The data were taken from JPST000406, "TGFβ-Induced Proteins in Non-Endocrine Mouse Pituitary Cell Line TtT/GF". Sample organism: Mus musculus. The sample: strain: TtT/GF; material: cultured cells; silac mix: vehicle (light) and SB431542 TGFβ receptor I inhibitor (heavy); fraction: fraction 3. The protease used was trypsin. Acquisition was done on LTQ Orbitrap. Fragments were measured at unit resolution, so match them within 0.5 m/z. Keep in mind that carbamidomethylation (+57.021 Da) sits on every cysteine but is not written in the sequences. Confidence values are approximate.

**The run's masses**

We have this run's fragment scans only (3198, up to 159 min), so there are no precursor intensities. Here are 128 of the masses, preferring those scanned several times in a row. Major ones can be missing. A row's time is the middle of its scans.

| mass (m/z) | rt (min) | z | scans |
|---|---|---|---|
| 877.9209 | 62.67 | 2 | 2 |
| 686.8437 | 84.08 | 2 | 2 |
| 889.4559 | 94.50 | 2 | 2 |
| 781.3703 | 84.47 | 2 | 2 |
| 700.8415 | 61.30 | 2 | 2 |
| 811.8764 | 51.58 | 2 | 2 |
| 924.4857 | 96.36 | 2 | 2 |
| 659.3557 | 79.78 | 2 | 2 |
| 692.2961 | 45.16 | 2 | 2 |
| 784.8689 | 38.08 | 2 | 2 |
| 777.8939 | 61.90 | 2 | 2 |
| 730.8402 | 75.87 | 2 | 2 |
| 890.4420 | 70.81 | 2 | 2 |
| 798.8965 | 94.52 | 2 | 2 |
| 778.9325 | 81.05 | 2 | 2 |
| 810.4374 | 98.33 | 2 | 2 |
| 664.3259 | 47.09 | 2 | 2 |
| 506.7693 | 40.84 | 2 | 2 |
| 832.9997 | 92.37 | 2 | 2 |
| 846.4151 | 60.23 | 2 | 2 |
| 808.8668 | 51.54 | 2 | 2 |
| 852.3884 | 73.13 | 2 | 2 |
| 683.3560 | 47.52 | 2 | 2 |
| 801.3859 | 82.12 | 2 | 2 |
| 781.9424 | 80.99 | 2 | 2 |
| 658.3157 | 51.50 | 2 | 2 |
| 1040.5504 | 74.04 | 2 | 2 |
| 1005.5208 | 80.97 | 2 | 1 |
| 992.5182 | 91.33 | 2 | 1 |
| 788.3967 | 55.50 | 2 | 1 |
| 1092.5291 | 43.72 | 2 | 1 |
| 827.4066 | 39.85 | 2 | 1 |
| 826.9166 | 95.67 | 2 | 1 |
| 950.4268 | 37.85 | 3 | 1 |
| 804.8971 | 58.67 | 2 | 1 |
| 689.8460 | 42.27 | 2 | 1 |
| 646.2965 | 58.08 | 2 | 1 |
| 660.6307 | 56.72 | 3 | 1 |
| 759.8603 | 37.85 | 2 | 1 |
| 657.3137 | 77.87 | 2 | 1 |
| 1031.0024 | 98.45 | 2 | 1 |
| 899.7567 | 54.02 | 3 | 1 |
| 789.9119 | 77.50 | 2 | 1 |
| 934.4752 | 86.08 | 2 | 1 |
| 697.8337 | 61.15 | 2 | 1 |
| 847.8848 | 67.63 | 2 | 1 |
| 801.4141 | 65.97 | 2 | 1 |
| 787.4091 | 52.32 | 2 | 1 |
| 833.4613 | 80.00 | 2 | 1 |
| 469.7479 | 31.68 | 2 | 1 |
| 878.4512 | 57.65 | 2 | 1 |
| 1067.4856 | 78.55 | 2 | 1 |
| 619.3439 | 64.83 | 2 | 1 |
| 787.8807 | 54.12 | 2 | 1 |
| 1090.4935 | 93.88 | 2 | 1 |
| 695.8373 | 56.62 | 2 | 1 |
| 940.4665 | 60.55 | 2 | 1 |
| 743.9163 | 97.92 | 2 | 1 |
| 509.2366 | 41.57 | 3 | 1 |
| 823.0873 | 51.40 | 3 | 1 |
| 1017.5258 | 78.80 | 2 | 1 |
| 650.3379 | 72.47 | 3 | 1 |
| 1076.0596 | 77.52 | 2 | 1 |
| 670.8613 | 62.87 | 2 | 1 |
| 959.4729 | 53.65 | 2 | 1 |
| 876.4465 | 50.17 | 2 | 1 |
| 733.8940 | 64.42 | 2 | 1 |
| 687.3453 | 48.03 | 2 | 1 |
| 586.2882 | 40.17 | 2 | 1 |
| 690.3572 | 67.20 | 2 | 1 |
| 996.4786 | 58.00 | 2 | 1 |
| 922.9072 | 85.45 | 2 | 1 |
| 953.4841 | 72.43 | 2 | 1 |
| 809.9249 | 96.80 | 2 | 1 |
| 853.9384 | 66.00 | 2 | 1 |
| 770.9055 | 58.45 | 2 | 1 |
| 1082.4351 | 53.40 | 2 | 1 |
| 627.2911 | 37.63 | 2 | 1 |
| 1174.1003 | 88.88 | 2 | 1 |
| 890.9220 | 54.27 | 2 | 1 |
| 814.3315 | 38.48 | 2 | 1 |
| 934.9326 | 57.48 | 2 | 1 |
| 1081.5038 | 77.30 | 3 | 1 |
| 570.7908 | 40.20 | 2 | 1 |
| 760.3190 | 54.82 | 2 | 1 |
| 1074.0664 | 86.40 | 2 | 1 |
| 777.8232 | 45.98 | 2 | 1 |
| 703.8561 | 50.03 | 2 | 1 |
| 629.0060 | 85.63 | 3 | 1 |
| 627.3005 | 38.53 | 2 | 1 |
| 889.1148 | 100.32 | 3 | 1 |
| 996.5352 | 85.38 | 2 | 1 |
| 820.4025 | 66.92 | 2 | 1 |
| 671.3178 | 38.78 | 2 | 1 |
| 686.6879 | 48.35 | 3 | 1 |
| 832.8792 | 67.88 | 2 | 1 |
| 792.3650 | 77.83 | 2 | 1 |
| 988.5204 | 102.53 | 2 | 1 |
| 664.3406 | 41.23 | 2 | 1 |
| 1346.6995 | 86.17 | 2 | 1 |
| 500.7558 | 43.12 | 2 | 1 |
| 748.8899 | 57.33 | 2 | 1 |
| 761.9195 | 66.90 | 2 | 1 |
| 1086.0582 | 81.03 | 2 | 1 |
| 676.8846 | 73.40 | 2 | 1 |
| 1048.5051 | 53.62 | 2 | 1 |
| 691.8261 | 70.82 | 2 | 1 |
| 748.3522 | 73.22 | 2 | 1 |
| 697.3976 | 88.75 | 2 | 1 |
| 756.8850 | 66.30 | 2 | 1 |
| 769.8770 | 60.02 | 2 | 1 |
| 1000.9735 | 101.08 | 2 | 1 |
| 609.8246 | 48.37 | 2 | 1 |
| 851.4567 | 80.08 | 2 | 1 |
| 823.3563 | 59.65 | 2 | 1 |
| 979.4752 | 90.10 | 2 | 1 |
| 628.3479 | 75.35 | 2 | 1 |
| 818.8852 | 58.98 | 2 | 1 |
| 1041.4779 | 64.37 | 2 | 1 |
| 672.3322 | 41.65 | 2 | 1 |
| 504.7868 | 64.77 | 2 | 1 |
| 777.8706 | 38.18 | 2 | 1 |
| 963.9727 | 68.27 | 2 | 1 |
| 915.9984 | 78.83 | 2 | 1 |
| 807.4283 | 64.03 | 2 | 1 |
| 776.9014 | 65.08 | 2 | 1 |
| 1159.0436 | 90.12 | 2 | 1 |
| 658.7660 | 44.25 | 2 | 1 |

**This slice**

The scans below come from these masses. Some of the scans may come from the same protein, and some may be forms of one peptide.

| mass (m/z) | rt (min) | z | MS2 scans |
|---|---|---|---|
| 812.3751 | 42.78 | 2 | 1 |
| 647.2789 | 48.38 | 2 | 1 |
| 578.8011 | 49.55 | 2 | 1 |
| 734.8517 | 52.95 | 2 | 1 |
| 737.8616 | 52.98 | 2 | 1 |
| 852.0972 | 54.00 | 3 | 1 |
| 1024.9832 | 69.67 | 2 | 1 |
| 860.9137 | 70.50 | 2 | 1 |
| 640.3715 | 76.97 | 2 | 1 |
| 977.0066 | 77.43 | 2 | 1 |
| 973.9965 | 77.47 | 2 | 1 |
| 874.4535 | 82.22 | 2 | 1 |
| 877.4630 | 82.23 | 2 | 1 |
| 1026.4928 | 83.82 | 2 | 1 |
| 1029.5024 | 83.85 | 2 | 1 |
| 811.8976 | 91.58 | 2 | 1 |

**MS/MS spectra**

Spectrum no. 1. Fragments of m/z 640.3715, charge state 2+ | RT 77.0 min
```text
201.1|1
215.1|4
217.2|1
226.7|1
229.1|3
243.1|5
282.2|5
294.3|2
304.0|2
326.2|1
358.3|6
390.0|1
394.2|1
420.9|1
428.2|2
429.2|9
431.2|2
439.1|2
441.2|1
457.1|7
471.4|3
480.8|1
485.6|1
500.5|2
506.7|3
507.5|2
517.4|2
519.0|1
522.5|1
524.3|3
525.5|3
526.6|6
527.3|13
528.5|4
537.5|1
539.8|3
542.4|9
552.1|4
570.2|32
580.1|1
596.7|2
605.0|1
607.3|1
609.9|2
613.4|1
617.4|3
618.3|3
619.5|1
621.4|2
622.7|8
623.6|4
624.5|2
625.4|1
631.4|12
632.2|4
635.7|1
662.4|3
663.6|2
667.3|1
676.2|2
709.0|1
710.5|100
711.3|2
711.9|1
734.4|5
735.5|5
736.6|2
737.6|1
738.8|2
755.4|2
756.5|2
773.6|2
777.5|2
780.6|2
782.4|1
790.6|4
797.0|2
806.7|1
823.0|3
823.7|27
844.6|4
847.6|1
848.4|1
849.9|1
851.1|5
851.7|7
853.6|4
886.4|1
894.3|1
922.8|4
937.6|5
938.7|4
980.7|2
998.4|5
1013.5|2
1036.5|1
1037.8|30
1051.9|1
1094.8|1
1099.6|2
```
Best candidate: LEDVLPLAFTR[Label:13C(6)]
Match probability: 0.99
Assignments:
282.2	y2 +TR[Label:13C(6)]
710.5	y6
823.7	y7 +L
922.8	y8 +V
1037.8	y9 +D
243.1	b2 +LE
358.3	b3 +D
570.2	b5 +VL
439.1	b4-H2O
215.1	a2
542.4	a5
429.2	y3 or a4
631.4	precursor-H2O++

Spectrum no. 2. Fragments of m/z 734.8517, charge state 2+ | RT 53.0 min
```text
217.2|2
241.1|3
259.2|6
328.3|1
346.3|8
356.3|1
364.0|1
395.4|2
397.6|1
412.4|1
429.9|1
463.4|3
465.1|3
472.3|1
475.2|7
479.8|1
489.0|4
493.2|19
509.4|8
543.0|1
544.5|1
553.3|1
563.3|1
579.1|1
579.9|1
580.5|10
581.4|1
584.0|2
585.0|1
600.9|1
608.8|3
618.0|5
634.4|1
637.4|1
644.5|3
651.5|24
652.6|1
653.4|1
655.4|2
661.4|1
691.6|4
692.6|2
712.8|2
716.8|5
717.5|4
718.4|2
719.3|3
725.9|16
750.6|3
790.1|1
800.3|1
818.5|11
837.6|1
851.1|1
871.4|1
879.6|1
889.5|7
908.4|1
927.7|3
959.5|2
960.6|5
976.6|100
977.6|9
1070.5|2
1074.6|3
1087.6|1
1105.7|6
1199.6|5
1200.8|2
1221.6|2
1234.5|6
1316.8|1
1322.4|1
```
Best candidate: FSEEPEVAANFTK
Match probability: 0.99
Assignments:
509.4	y4
580.5	y5 +A
651.5	y6 +A
750.6	y7 +V
976.6	y9 +PE
489.0	y9++
1105.7	y10 +E
1234.5	y11 +E
618.0	y11++
493.2	b4
719.3	b6 +PE
818.5	b7 +V
889.5	b8 +A
960.6	b9 +A
1074.6	b10 +N
1221.6	b11 +F
959.5	y9-NH3
346.3	b3-H2O
475.2	b4-H2O
725.9	precursor-H2O++
581.4	y5 isotope
652.6	y6 isotope
977.6	y9 isotope

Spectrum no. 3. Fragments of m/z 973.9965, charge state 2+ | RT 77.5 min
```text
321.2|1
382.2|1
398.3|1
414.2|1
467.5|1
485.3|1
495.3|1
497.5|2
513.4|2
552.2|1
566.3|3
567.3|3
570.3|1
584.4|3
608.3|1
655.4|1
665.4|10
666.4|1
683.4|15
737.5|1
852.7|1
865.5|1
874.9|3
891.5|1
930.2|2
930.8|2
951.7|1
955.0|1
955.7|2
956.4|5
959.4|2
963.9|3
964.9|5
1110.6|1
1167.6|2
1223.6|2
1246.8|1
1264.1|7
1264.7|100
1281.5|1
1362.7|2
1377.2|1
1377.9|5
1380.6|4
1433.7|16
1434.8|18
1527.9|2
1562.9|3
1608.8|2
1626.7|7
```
Best candidate: VVADGAGLPGEEWVFVSSK
Match probability: 0.99
Assignments:
567.3	y5
1167.6	y10
584.4	y10++
1264.7	y11 +P
1377.9	y12 +L
1434.8	y13 +G
1562.9	y15 +GA
874.9	y17++ +AD
683.4	b8
1380.6	b14
1626.7	b16 +FV
665.4	b8-H2O
1608.8	b16-H2O
964.9	precursor-H2O++

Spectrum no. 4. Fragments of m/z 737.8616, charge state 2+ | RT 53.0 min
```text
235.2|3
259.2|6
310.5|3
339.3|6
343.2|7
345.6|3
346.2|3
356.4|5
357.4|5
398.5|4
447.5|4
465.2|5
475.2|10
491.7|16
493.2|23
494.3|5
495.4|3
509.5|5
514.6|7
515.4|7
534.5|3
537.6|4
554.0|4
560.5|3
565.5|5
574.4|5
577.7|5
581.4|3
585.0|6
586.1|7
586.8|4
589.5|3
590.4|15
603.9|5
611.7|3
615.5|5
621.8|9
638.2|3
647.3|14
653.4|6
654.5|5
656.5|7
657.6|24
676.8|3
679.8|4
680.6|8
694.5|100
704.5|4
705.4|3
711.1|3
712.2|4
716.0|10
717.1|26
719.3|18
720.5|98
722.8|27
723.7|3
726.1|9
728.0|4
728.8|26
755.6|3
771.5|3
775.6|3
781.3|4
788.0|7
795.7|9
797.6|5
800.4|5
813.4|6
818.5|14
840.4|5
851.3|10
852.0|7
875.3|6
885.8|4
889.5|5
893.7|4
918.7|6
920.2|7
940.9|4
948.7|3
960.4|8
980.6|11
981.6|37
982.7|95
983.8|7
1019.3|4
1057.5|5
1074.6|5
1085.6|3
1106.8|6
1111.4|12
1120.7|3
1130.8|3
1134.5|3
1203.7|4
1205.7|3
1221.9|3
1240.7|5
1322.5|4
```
Relative to scan 2, this peptide measures about 6.02 Da heavier. The peaks in common include that scan's b4, b6, b7, b8, b9 and b10. Moved by the same mass, divided by the ion's charge: scan 2's y4 to 515.4, y6 to 657.6, y9 to 982.7, y9++ to 491.7, y10 to 1111.4.
Best candidate: FSEEPEVAANFTK[Label:13C(6)]
Match probability: 0.99
Assignments:
515.4	y4
657.6	y6 +AA
982.7	y9 +PEV
491.7	y9++
1111.4	y10 +E
1240.7	y11 +E
235.2	b2 +FS
493.2	b4 +EE
590.4	b5 +P
719.3	b6 +E
818.5	b7 +V
889.5	b8 +A
960.4	b9 +A
1074.6	b10 +N
1322.5	b12 +FT
346.2	b3-H2O
475.2	b4-H2O
800.4	b7-H2O
1057.5	b10-NH3
465.2	a4
728.8	precursor-H2O++
494.3	b4 isotope
983.8	y9 isotope

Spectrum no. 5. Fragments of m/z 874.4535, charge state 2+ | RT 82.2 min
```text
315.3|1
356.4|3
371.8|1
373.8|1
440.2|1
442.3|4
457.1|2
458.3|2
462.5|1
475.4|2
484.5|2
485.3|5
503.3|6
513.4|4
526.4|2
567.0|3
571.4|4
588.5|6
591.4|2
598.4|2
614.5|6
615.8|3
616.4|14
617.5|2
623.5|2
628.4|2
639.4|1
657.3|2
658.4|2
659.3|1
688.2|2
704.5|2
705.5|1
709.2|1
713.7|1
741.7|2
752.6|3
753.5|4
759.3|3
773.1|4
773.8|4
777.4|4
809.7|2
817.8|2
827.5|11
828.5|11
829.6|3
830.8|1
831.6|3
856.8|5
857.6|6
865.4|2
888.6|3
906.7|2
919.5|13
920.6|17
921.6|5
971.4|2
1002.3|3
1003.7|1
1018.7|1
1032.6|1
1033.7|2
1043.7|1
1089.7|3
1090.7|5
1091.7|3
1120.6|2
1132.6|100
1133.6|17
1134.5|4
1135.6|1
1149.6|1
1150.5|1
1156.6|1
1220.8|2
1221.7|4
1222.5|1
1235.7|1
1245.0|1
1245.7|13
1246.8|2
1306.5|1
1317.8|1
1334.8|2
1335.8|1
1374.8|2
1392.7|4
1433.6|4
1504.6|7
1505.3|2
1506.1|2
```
Best candidate: LELFLPEEYPMAAPK
Match probability: 0.99
Assignments:
614.5	y6
777.4	y7 +Y
1132.6	y10 +PEE
567.0	y10++
1245.7	y11 +L
623.5	y11++
1392.7	y12 +F
753.5	y13++ +L
503.3	b4
616.4	b5 +L
971.4	b8 +PEE
1433.6	b12
888.6	y8-H2O
485.3	b4-H2O
598.4	b5-H2O
588.5	a5
617.5	b5 isotope
1133.6	y10 isotope
1246.8	y11 isotope

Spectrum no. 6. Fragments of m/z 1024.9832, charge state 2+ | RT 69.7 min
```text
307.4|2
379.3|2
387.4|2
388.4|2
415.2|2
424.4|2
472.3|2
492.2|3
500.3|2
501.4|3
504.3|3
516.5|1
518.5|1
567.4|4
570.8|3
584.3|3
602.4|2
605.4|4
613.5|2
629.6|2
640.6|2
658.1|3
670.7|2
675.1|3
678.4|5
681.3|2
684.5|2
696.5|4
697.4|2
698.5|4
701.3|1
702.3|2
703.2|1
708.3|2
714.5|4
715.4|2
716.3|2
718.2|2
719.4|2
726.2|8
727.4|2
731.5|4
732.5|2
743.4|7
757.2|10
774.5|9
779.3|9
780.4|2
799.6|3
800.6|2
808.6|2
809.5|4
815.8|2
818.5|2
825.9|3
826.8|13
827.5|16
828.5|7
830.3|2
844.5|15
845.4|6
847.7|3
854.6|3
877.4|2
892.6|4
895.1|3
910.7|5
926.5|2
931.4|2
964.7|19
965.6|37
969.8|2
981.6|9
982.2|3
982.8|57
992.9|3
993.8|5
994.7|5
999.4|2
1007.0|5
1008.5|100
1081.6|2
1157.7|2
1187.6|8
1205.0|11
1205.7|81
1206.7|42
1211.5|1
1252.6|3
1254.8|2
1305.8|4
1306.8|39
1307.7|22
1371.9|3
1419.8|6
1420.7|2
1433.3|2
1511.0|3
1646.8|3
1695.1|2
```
Best candidate: LEICNLTPDTLTCDSYK[Label:13C(6)]
Match probability: 0.99
Assignments:
678.4	y5
779.3	y6 +T
892.6	y7 +L
1205.7	y10 +PDT
1306.8	y11 +T
1419.8	y12 +L
847.7	y14++ +CN
743.4	b6
844.5	b7 +T
1157.7	b10 +PDT
1371.9	b12 +LT
1646.8	b14 +CD
500.3	y4-H2O
501.4	y4-NH3
1187.6	y10-H2O
613.5	b5-NH3
827.5	b7-NH3
780.4	y6 isotope
828.5	b7-NH3 isotope
845.4	b7 isotope
1206.7	y10 isotope
1307.7	y11 isotope
1420.7	y12 isotope

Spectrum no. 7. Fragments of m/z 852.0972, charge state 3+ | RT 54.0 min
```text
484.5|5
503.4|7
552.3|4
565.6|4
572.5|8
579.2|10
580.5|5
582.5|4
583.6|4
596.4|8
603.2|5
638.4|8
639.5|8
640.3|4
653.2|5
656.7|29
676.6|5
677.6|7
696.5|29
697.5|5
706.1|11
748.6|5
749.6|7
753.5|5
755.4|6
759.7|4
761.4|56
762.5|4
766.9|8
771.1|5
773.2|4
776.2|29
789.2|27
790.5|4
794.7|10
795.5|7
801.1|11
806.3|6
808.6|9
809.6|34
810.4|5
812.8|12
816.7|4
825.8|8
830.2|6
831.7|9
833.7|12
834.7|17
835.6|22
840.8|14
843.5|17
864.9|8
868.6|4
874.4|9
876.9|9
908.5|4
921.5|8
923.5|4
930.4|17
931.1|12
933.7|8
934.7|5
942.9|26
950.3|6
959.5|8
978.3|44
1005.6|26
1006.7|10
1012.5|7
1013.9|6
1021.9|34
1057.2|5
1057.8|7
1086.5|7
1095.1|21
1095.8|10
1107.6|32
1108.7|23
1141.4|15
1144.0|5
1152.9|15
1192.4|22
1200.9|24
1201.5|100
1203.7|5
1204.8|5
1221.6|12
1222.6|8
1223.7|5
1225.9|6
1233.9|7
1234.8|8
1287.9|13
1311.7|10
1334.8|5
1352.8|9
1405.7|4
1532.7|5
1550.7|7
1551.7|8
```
Best candidate: GDTPASAAGDTLSVPAPAVQHEDTIK[Label:13C(6)]
Match probability: 0.99
Assignments:
1311.7	y12
706.1	y13++ +V
749.6	y14++ +S
942.9	y18++
978.3	y19++ +A
1057.2	y21++ +SA
1141.4	y23++ +PA
761.4	y23+++
843.5	b10
790.5	b18++
1201.5	b25++
933.7	y18-H2O++
572.5	y10++ or b13++

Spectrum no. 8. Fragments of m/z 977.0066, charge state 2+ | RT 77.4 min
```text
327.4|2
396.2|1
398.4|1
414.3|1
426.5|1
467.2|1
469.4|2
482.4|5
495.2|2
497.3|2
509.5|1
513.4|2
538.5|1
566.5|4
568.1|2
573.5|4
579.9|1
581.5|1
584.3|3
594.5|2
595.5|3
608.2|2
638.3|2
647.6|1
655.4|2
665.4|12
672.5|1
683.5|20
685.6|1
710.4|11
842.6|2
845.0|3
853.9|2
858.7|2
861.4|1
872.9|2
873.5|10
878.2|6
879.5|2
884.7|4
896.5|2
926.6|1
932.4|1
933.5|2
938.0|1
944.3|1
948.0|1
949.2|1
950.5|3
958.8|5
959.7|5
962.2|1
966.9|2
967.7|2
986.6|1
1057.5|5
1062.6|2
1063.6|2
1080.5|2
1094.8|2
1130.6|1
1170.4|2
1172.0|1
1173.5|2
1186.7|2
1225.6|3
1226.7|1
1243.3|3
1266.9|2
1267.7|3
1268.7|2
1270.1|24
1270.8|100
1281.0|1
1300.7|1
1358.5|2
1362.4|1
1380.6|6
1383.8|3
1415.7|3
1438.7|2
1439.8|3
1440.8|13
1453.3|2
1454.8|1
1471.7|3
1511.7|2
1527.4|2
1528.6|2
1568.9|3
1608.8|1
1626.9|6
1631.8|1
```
Relative to scan 3, the neutral mass is about 6.02 Da heavier. Shared peaks include that scan's b8 and b16. Moved by the same mass: scan 3's y5 to 573.5, y10 to 1173.5, y11 to 1270.8, y12 to 1383.8, y13 to 1440.8.
Best candidate: VVADGAGLPGEEWVFVSSK[Label:13C(6)]
Match probability: 0.99
Assignments:
327.4	y3 +SSK[Label:13C(6)]
573.5	y5 +FV
1173.5	y10
1270.8	y11 +P
1383.8	y12 +L
1440.8	y13 +G
1568.9	y15 +GA
878.2	y17++ +AD
683.5	b8
1626.9	b16
665.4	b8-H2O

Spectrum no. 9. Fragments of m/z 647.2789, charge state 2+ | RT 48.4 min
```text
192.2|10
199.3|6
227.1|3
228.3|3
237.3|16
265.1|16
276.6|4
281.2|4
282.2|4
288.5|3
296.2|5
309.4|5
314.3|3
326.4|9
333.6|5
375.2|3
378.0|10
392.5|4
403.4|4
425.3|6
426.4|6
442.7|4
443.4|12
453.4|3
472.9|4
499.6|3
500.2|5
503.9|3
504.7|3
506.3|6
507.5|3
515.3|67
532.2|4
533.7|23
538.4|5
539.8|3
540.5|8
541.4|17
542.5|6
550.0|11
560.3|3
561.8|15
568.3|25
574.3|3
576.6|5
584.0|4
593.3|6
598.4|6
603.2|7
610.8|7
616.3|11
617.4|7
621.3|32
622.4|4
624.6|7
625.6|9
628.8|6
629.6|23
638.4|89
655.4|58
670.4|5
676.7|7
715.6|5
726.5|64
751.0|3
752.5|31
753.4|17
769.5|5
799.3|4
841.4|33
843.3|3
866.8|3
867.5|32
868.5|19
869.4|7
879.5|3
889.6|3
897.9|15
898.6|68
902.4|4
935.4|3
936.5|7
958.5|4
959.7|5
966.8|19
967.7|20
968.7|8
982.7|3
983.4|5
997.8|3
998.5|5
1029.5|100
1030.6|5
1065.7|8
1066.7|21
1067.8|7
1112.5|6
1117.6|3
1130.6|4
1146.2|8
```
Best candidate: YTMGDAPDFDR[Label:13C(6)]
Match probability: 0.99
Assignments:
296.2	y2 +DR[Label:13C(6)]
443.4	y3 +F
655.4	y5 +PD
726.5	y6 +A
841.4	y7 +D
898.6	y8 +G
1029.5	y9 +M
515.3	y9++
1130.6	y10 +T
265.1	b2 +YT
453.4	b4 +MG
568.3	b5 +D
998.5	b9
426.4	y3-NH3
541.4	y4-NH3
621.3	b6-H2O
237.3	a2
638.4	precursor-H2O++
542.5	y4-NH3 isotope
622.4	b6-H2O isotope
1030.6	y9 isotope

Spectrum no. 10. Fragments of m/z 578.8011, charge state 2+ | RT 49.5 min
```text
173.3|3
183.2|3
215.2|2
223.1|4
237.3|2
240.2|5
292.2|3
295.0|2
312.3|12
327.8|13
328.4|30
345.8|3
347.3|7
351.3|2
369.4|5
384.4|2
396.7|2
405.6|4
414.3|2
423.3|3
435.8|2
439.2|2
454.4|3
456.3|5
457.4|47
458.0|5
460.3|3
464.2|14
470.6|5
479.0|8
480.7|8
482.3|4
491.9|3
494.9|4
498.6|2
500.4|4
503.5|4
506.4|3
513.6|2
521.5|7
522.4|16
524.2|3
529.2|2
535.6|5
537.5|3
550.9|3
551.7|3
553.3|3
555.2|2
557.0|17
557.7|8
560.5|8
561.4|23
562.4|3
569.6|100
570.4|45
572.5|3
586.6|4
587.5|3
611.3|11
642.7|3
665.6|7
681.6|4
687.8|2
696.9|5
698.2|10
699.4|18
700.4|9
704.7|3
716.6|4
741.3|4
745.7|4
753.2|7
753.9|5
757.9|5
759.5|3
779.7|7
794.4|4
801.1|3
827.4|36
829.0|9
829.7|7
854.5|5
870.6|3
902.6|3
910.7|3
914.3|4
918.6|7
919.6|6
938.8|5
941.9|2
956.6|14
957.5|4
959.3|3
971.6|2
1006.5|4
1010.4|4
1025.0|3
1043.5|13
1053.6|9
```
Best candidate: LSEQELEFR[Label:13C(6)]
Match probability: 0.99
Assignments:
328.4	y2 +FR[Label:13C(6)]
457.4	y3 +E
699.4	y5 +EL
827.4	y6 +Q
956.6	y7 +E
1043.5	y8 +S
522.4	y8++
312.3	b3-H2O
569.6	precursor-H2O++
957.5	y7 isotope

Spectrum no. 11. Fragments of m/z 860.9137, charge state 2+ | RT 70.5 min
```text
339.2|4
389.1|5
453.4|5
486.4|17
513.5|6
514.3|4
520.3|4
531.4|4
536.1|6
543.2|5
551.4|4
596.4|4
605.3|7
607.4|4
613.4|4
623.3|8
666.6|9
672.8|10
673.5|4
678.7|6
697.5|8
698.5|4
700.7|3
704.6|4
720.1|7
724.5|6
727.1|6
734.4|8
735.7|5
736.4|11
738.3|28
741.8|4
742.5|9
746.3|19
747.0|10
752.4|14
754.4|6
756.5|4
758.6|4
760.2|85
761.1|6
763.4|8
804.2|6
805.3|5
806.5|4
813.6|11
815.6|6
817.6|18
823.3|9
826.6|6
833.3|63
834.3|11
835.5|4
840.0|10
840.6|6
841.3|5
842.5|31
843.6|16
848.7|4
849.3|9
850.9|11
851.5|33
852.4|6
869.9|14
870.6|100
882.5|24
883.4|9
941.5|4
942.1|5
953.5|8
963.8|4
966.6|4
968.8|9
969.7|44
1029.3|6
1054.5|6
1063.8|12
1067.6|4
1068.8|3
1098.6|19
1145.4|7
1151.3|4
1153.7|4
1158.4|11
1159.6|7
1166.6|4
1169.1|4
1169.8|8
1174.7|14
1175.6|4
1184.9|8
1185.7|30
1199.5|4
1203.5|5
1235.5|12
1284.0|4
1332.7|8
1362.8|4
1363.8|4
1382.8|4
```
Best candidate: IDCFSEVPTSVFGEK[Label:13C(6)]
Match probability: 0.99
Assignments:
339.2	y3 +GEK[Label:13C(6)]
486.4	y4 +F
870.6	y8
969.7	y9 +V
1098.6	y10 +E
1185.7	y11 +S
1332.7	y12 +F
747.0	y13++ +C
623.3	b5
752.4	b6 +E
851.5	b7 +V
1235.5	b11
1382.8	b12 +F
756.5	y7-NH3
605.3	b5-H2O
734.4	b6-H2O
724.5	a6
852.4	b7 isotope

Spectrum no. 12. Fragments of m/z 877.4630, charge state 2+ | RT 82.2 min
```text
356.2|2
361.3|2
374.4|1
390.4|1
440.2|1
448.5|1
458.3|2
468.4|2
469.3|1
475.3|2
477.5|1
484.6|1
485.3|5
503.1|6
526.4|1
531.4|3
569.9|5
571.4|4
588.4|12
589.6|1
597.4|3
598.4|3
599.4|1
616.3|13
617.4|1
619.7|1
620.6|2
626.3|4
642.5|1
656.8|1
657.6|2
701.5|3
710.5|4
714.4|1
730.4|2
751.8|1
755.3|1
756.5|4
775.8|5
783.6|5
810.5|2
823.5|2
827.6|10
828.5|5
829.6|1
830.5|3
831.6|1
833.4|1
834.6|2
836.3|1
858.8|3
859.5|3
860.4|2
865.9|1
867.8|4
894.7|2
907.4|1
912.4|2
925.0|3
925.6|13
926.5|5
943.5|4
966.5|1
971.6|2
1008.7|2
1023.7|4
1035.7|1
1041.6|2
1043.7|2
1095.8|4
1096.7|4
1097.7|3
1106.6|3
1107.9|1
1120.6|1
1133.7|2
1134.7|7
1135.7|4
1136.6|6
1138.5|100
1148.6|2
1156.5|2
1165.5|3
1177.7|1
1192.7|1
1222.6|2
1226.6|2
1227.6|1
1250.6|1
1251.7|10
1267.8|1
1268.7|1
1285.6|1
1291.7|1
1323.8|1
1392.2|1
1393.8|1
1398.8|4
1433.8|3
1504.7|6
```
Relative to scan 5, this peptide measures about 6.02 Da heavier. Shared peaks include that scan's b4, b5, b8 and b12. Moved by the same mass, divided by the ion's charge: scan 5's y7 to 783.6, y10 to 1138.5, y10++ to 569.9, y11 to 1251.7, y11++ to 626.3.
Best candidate: LELFLPEEYPMAAPK[Label:13C(6)]
Match probability: 0.99
Assignments:
783.6	y7
1138.5	y10 +PEE
569.9	y10++
1251.7	y11 +L
626.3	y11++
1398.8	y12 +F
756.5	y13++ +L
356.2	b3 +LEL
503.1	b4 +F
616.3	b5 +L
971.6	b8 +PEE
1134.7	b9 +Y
1433.8	b12 +PMA
1504.7	b13 +A
1023.7	y9-H2O
485.3	b4-H2O
588.4	a5
943.5	a8
1106.6	a9
617.4	b5 isotope
1135.7	b9 isotope

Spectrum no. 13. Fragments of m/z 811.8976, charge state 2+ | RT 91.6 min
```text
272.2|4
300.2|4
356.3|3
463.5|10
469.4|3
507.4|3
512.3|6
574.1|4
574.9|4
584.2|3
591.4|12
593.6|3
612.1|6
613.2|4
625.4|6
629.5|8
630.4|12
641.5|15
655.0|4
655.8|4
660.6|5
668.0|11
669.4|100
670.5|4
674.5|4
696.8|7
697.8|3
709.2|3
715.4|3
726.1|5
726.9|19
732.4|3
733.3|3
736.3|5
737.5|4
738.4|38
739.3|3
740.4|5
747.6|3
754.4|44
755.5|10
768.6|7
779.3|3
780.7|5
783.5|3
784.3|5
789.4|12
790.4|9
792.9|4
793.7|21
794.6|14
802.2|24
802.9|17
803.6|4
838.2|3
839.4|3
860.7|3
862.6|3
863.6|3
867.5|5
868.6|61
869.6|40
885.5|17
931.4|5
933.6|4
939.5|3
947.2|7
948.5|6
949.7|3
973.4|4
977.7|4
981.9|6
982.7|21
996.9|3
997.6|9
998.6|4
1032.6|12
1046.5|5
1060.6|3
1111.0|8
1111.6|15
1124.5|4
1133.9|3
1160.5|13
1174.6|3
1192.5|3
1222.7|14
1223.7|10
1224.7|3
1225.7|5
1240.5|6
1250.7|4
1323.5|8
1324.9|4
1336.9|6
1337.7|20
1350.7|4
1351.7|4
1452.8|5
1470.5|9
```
Best candidate: LGDPEELMFQYFK[Label:13C(6)]
Match probability: 0.99
Assignments:
300.2	y2 +FK[Label:13C(6)]
463.5	y3 +Y
591.4	y4 +Q
738.4	y5 +F
982.7	y7 +LM
1111.6	y8 +E
1240.5	y9 +E
1337.7	y10 +P
669.4	y10++
726.9	y11++ +D
512.3	b5
641.5	b6 +E
754.4	b7 +L
885.5	b8 +M
1032.6	b9 +F
1160.5	b10 +Q
1323.5	b11 +Y
1470.5	b12 +F
1222.7	y9-H2O
867.5	b8-H2O
739.3	y5 isotope
755.5	b7 isotope
1223.7	y9-H2O isotope

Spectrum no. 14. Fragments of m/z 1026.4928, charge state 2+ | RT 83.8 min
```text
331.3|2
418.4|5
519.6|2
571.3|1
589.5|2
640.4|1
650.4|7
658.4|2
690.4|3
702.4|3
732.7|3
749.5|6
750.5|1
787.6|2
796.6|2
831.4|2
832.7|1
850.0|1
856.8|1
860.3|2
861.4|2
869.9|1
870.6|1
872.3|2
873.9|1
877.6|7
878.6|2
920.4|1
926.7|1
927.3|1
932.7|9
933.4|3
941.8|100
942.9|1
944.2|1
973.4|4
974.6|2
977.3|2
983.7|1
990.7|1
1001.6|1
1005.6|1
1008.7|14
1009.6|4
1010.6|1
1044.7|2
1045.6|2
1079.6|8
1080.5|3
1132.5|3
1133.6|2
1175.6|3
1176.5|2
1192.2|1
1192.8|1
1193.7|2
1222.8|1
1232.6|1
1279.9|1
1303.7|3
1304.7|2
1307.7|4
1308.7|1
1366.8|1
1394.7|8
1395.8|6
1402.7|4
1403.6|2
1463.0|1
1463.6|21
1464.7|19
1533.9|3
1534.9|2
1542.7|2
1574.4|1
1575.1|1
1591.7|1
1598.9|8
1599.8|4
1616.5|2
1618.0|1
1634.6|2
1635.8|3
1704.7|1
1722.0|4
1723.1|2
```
Best candidate: VAPADGFSDLAMQVMTSPSK
Match probability: 0.99
Assignments:
331.3	y3 +PSK
418.4	y4 +S
650.4	y6 +MT
749.5	y7 +V
877.6	y8 +Q
1008.7	y9 +M
1079.6	y10 +A
1307.7	y12 +DL
1394.7	y13 +S
1598.9	y15 +GF
941.8	y18++ +PAD
658.4	b7
1303.7	b13
1402.7	b14 +V
1533.9	b15 +M
1722.0	b17 +TS
932.7	y18-H2O++
750.5	y7 isotope
878.6	y8 isotope
1009.6	y9 isotope
1080.5	y10 isotope
1304.7	b13 isotope
1308.7	y12 isotope
1395.8	y13 isotope
1403.6	b14 isotope
1534.9	b15 isotope
1599.8	y15 isotope
1723.1	b17 isotope

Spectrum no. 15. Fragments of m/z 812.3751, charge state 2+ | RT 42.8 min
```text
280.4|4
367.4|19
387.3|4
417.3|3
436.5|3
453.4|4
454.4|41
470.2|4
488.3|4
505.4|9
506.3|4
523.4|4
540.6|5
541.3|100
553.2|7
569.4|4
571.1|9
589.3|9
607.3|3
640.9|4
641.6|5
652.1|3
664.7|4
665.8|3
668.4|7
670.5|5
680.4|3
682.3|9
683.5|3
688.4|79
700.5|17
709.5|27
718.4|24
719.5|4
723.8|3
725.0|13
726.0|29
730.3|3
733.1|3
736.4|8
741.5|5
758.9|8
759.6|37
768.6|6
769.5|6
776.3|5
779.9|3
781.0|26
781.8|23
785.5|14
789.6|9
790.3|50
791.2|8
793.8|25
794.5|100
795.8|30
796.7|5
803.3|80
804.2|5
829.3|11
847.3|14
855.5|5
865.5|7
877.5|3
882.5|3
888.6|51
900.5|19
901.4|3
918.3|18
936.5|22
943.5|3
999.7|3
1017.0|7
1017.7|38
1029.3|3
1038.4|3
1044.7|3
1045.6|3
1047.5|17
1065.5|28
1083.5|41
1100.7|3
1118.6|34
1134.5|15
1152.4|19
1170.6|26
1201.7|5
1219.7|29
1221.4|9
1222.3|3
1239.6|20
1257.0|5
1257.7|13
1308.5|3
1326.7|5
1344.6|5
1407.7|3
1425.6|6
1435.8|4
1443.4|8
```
Best candidate: STSETTEEAFSSSVR[Label:13C(6)]
Match probability: 0.99
Assignments:
280.4	y2 +VR[Label:13C(6)]
367.4	y3 +S
454.4	y4 +S
541.3	y5 +S
688.4	y6 +F
759.6	y7 +A
888.6	y8 +E
1017.7	y9 +E
1118.6	y10 +T
1219.7	y11 +T
1435.8	y13 +SE
607.3	b6
736.4	b7 +E
865.5	b8 +E
936.5	b9 +A
1083.5	b10 +F
1170.6	b11 +S
1257.7	b12 +S
1344.6	b13 +S
523.4	y5-H2O
670.5	y6-H2O
741.5	y7-H2O
999.7	y9-H2O
1100.7	y10-H2O
1201.7	y11-H2O
709.5	y13-H2O++
387.3	b4-H2O
488.3	b5-H2O
589.3	b6-H2O
847.3	b8-H2O
1065.5	b10-H2O
1152.4	b11-H2O
1239.6	b12-H2O
1326.7	b13-H2O
1425.6	b14-H2O
718.4	b7-H2O or y13++
803.3	precursor-H2O++

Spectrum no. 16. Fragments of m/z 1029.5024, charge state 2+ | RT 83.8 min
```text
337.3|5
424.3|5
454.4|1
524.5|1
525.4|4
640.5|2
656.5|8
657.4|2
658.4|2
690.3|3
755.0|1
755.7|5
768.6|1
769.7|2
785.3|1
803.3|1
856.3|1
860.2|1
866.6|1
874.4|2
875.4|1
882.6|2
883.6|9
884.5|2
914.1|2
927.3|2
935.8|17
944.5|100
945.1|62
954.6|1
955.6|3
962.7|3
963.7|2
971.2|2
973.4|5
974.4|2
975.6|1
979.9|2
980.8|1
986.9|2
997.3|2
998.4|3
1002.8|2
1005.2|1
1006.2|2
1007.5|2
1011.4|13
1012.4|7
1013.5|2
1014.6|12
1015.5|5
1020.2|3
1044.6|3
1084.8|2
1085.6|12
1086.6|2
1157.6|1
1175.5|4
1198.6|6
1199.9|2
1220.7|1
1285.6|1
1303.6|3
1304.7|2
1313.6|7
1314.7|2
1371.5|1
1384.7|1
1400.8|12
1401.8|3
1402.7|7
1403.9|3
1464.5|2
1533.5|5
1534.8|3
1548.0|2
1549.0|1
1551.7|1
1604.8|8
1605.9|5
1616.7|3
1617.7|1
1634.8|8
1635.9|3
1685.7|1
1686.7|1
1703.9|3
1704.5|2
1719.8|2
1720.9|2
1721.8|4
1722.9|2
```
Compared with scan 14, the neutral mass is about 6.02 Da heavier. Recurring here: scan 14's b7, b13, b14 and b17. Shifted by that mass: scan 14's y3 to 337.3, y4 to 424.3, y6 to 656.5, y7 to 755.7, y8 to 883.6.
Best candidate: VAPADGFSDLAMQVMTSPSK[Label:13C(6)]
Match probability: 0.99
Assignments:
337.3	y3 +PSK[Label:13C(6)]
424.3	y4 +S
525.4	y5 +T
656.5	y6 +M
755.7	y7 +V
883.6	y8 +Q
1014.6	y9 +M
1085.6	y10 +A
1198.6	y11 +L
1313.6	y12 +D
1400.8	y13 +S
1548.0	y14 +F
1604.8	y15 +G
944.5	y18++ +PAD
658.4	b7
973.4	b10 +SDL
1044.6	b11 +A
1175.5	b12 +M
1303.6	b13 +Q
1402.7	b14 +V
1634.8	b16 +MT
1721.8	b17 +S
935.8	y18-H2O++
955.6	b10-H2O
1616.7	b16-H2O
1703.9	b17-H2O
657.4	y6 isotope
884.5	y8 isotope
974.4	b10 isotope
1015.5	y9 isotope
1086.6	y10 isotope
1304.7	b13 isotope
1314.7	y12 isotope
1401.8	y13 isotope
1403.9	b14 isotope
1549.0	y14 isotope
1605.9	y15 isotope
1635.9	b16 isotope
1722.9	b17 isotope

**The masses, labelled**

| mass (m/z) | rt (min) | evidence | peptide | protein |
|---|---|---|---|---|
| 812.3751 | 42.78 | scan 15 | STSETTEEAFSSSVR[Label:13C(6)] | Immt |
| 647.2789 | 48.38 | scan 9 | YTMGDAPDFDR[Label:13C(6)] | Gstm1 |
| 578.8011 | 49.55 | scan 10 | LSEQELEFR[Label:13C(6)] | Immt |
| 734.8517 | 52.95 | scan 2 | FSEEPEVAANFTK | Nop56 |
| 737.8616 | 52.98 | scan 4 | FSEEPEVAANFTK[Label:13C(6)] | Nop56 |
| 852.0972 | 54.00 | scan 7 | GDTPASAAGDTLSVPAPAVQHEDTIK[Label:13C(6)] | a variant or close relative of Immt |
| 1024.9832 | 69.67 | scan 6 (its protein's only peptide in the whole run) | LEICNLTPDTLTCDSYK[Label:13C(6)] | Capn2 (rests on one peptide) |
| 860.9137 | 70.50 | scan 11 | IDCFSEVPTSVFGEK[Label:13C(6)] | Nop56 |
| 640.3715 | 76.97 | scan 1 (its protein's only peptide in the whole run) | LEDVLPLAFTR[Label:13C(6)] | Hp1bp3 (rests on one peptide) |
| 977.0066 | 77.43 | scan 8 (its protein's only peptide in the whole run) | VVADGAGLPGEEWVFVSSK[Label:13C(6)] | Gfus (rests on one peptide) |
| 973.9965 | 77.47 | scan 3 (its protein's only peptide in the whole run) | VVADGAGLPGEEWVFVSSK | Gfus (rests on one peptide) |
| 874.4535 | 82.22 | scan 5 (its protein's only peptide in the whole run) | LELFLPEEYPMAAPK | Ube2n (rests on one peptide) |
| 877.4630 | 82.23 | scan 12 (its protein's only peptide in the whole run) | LELFLPEEYPMAAPK[Label:13C(6)] | Ube2n (rests on one peptide) |
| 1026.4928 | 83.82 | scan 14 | VAPADGFSDLAMQVMTSPSK | Glg1 |
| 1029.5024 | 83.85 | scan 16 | VAPADGFSDLAMQVMTSPSK[Label:13C(6)] | Glg1 |
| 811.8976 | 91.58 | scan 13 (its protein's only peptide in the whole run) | LGDPEELMFQYFK[Label:13C(6)] | Naa25 (rests on one peptide) |

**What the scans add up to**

- Scans 2, 4 and 11: 2 peptides of Nucleolar protein 56 (Nop56, Q9D6Z1). These scans cover residues 382-396 and 553-565 of its 580 residues.
- Scans 7, 10 and 15: 3 peptides of MICOS complex subunit Mic60 (Immt, Q8CAQ8) or of its close relatives.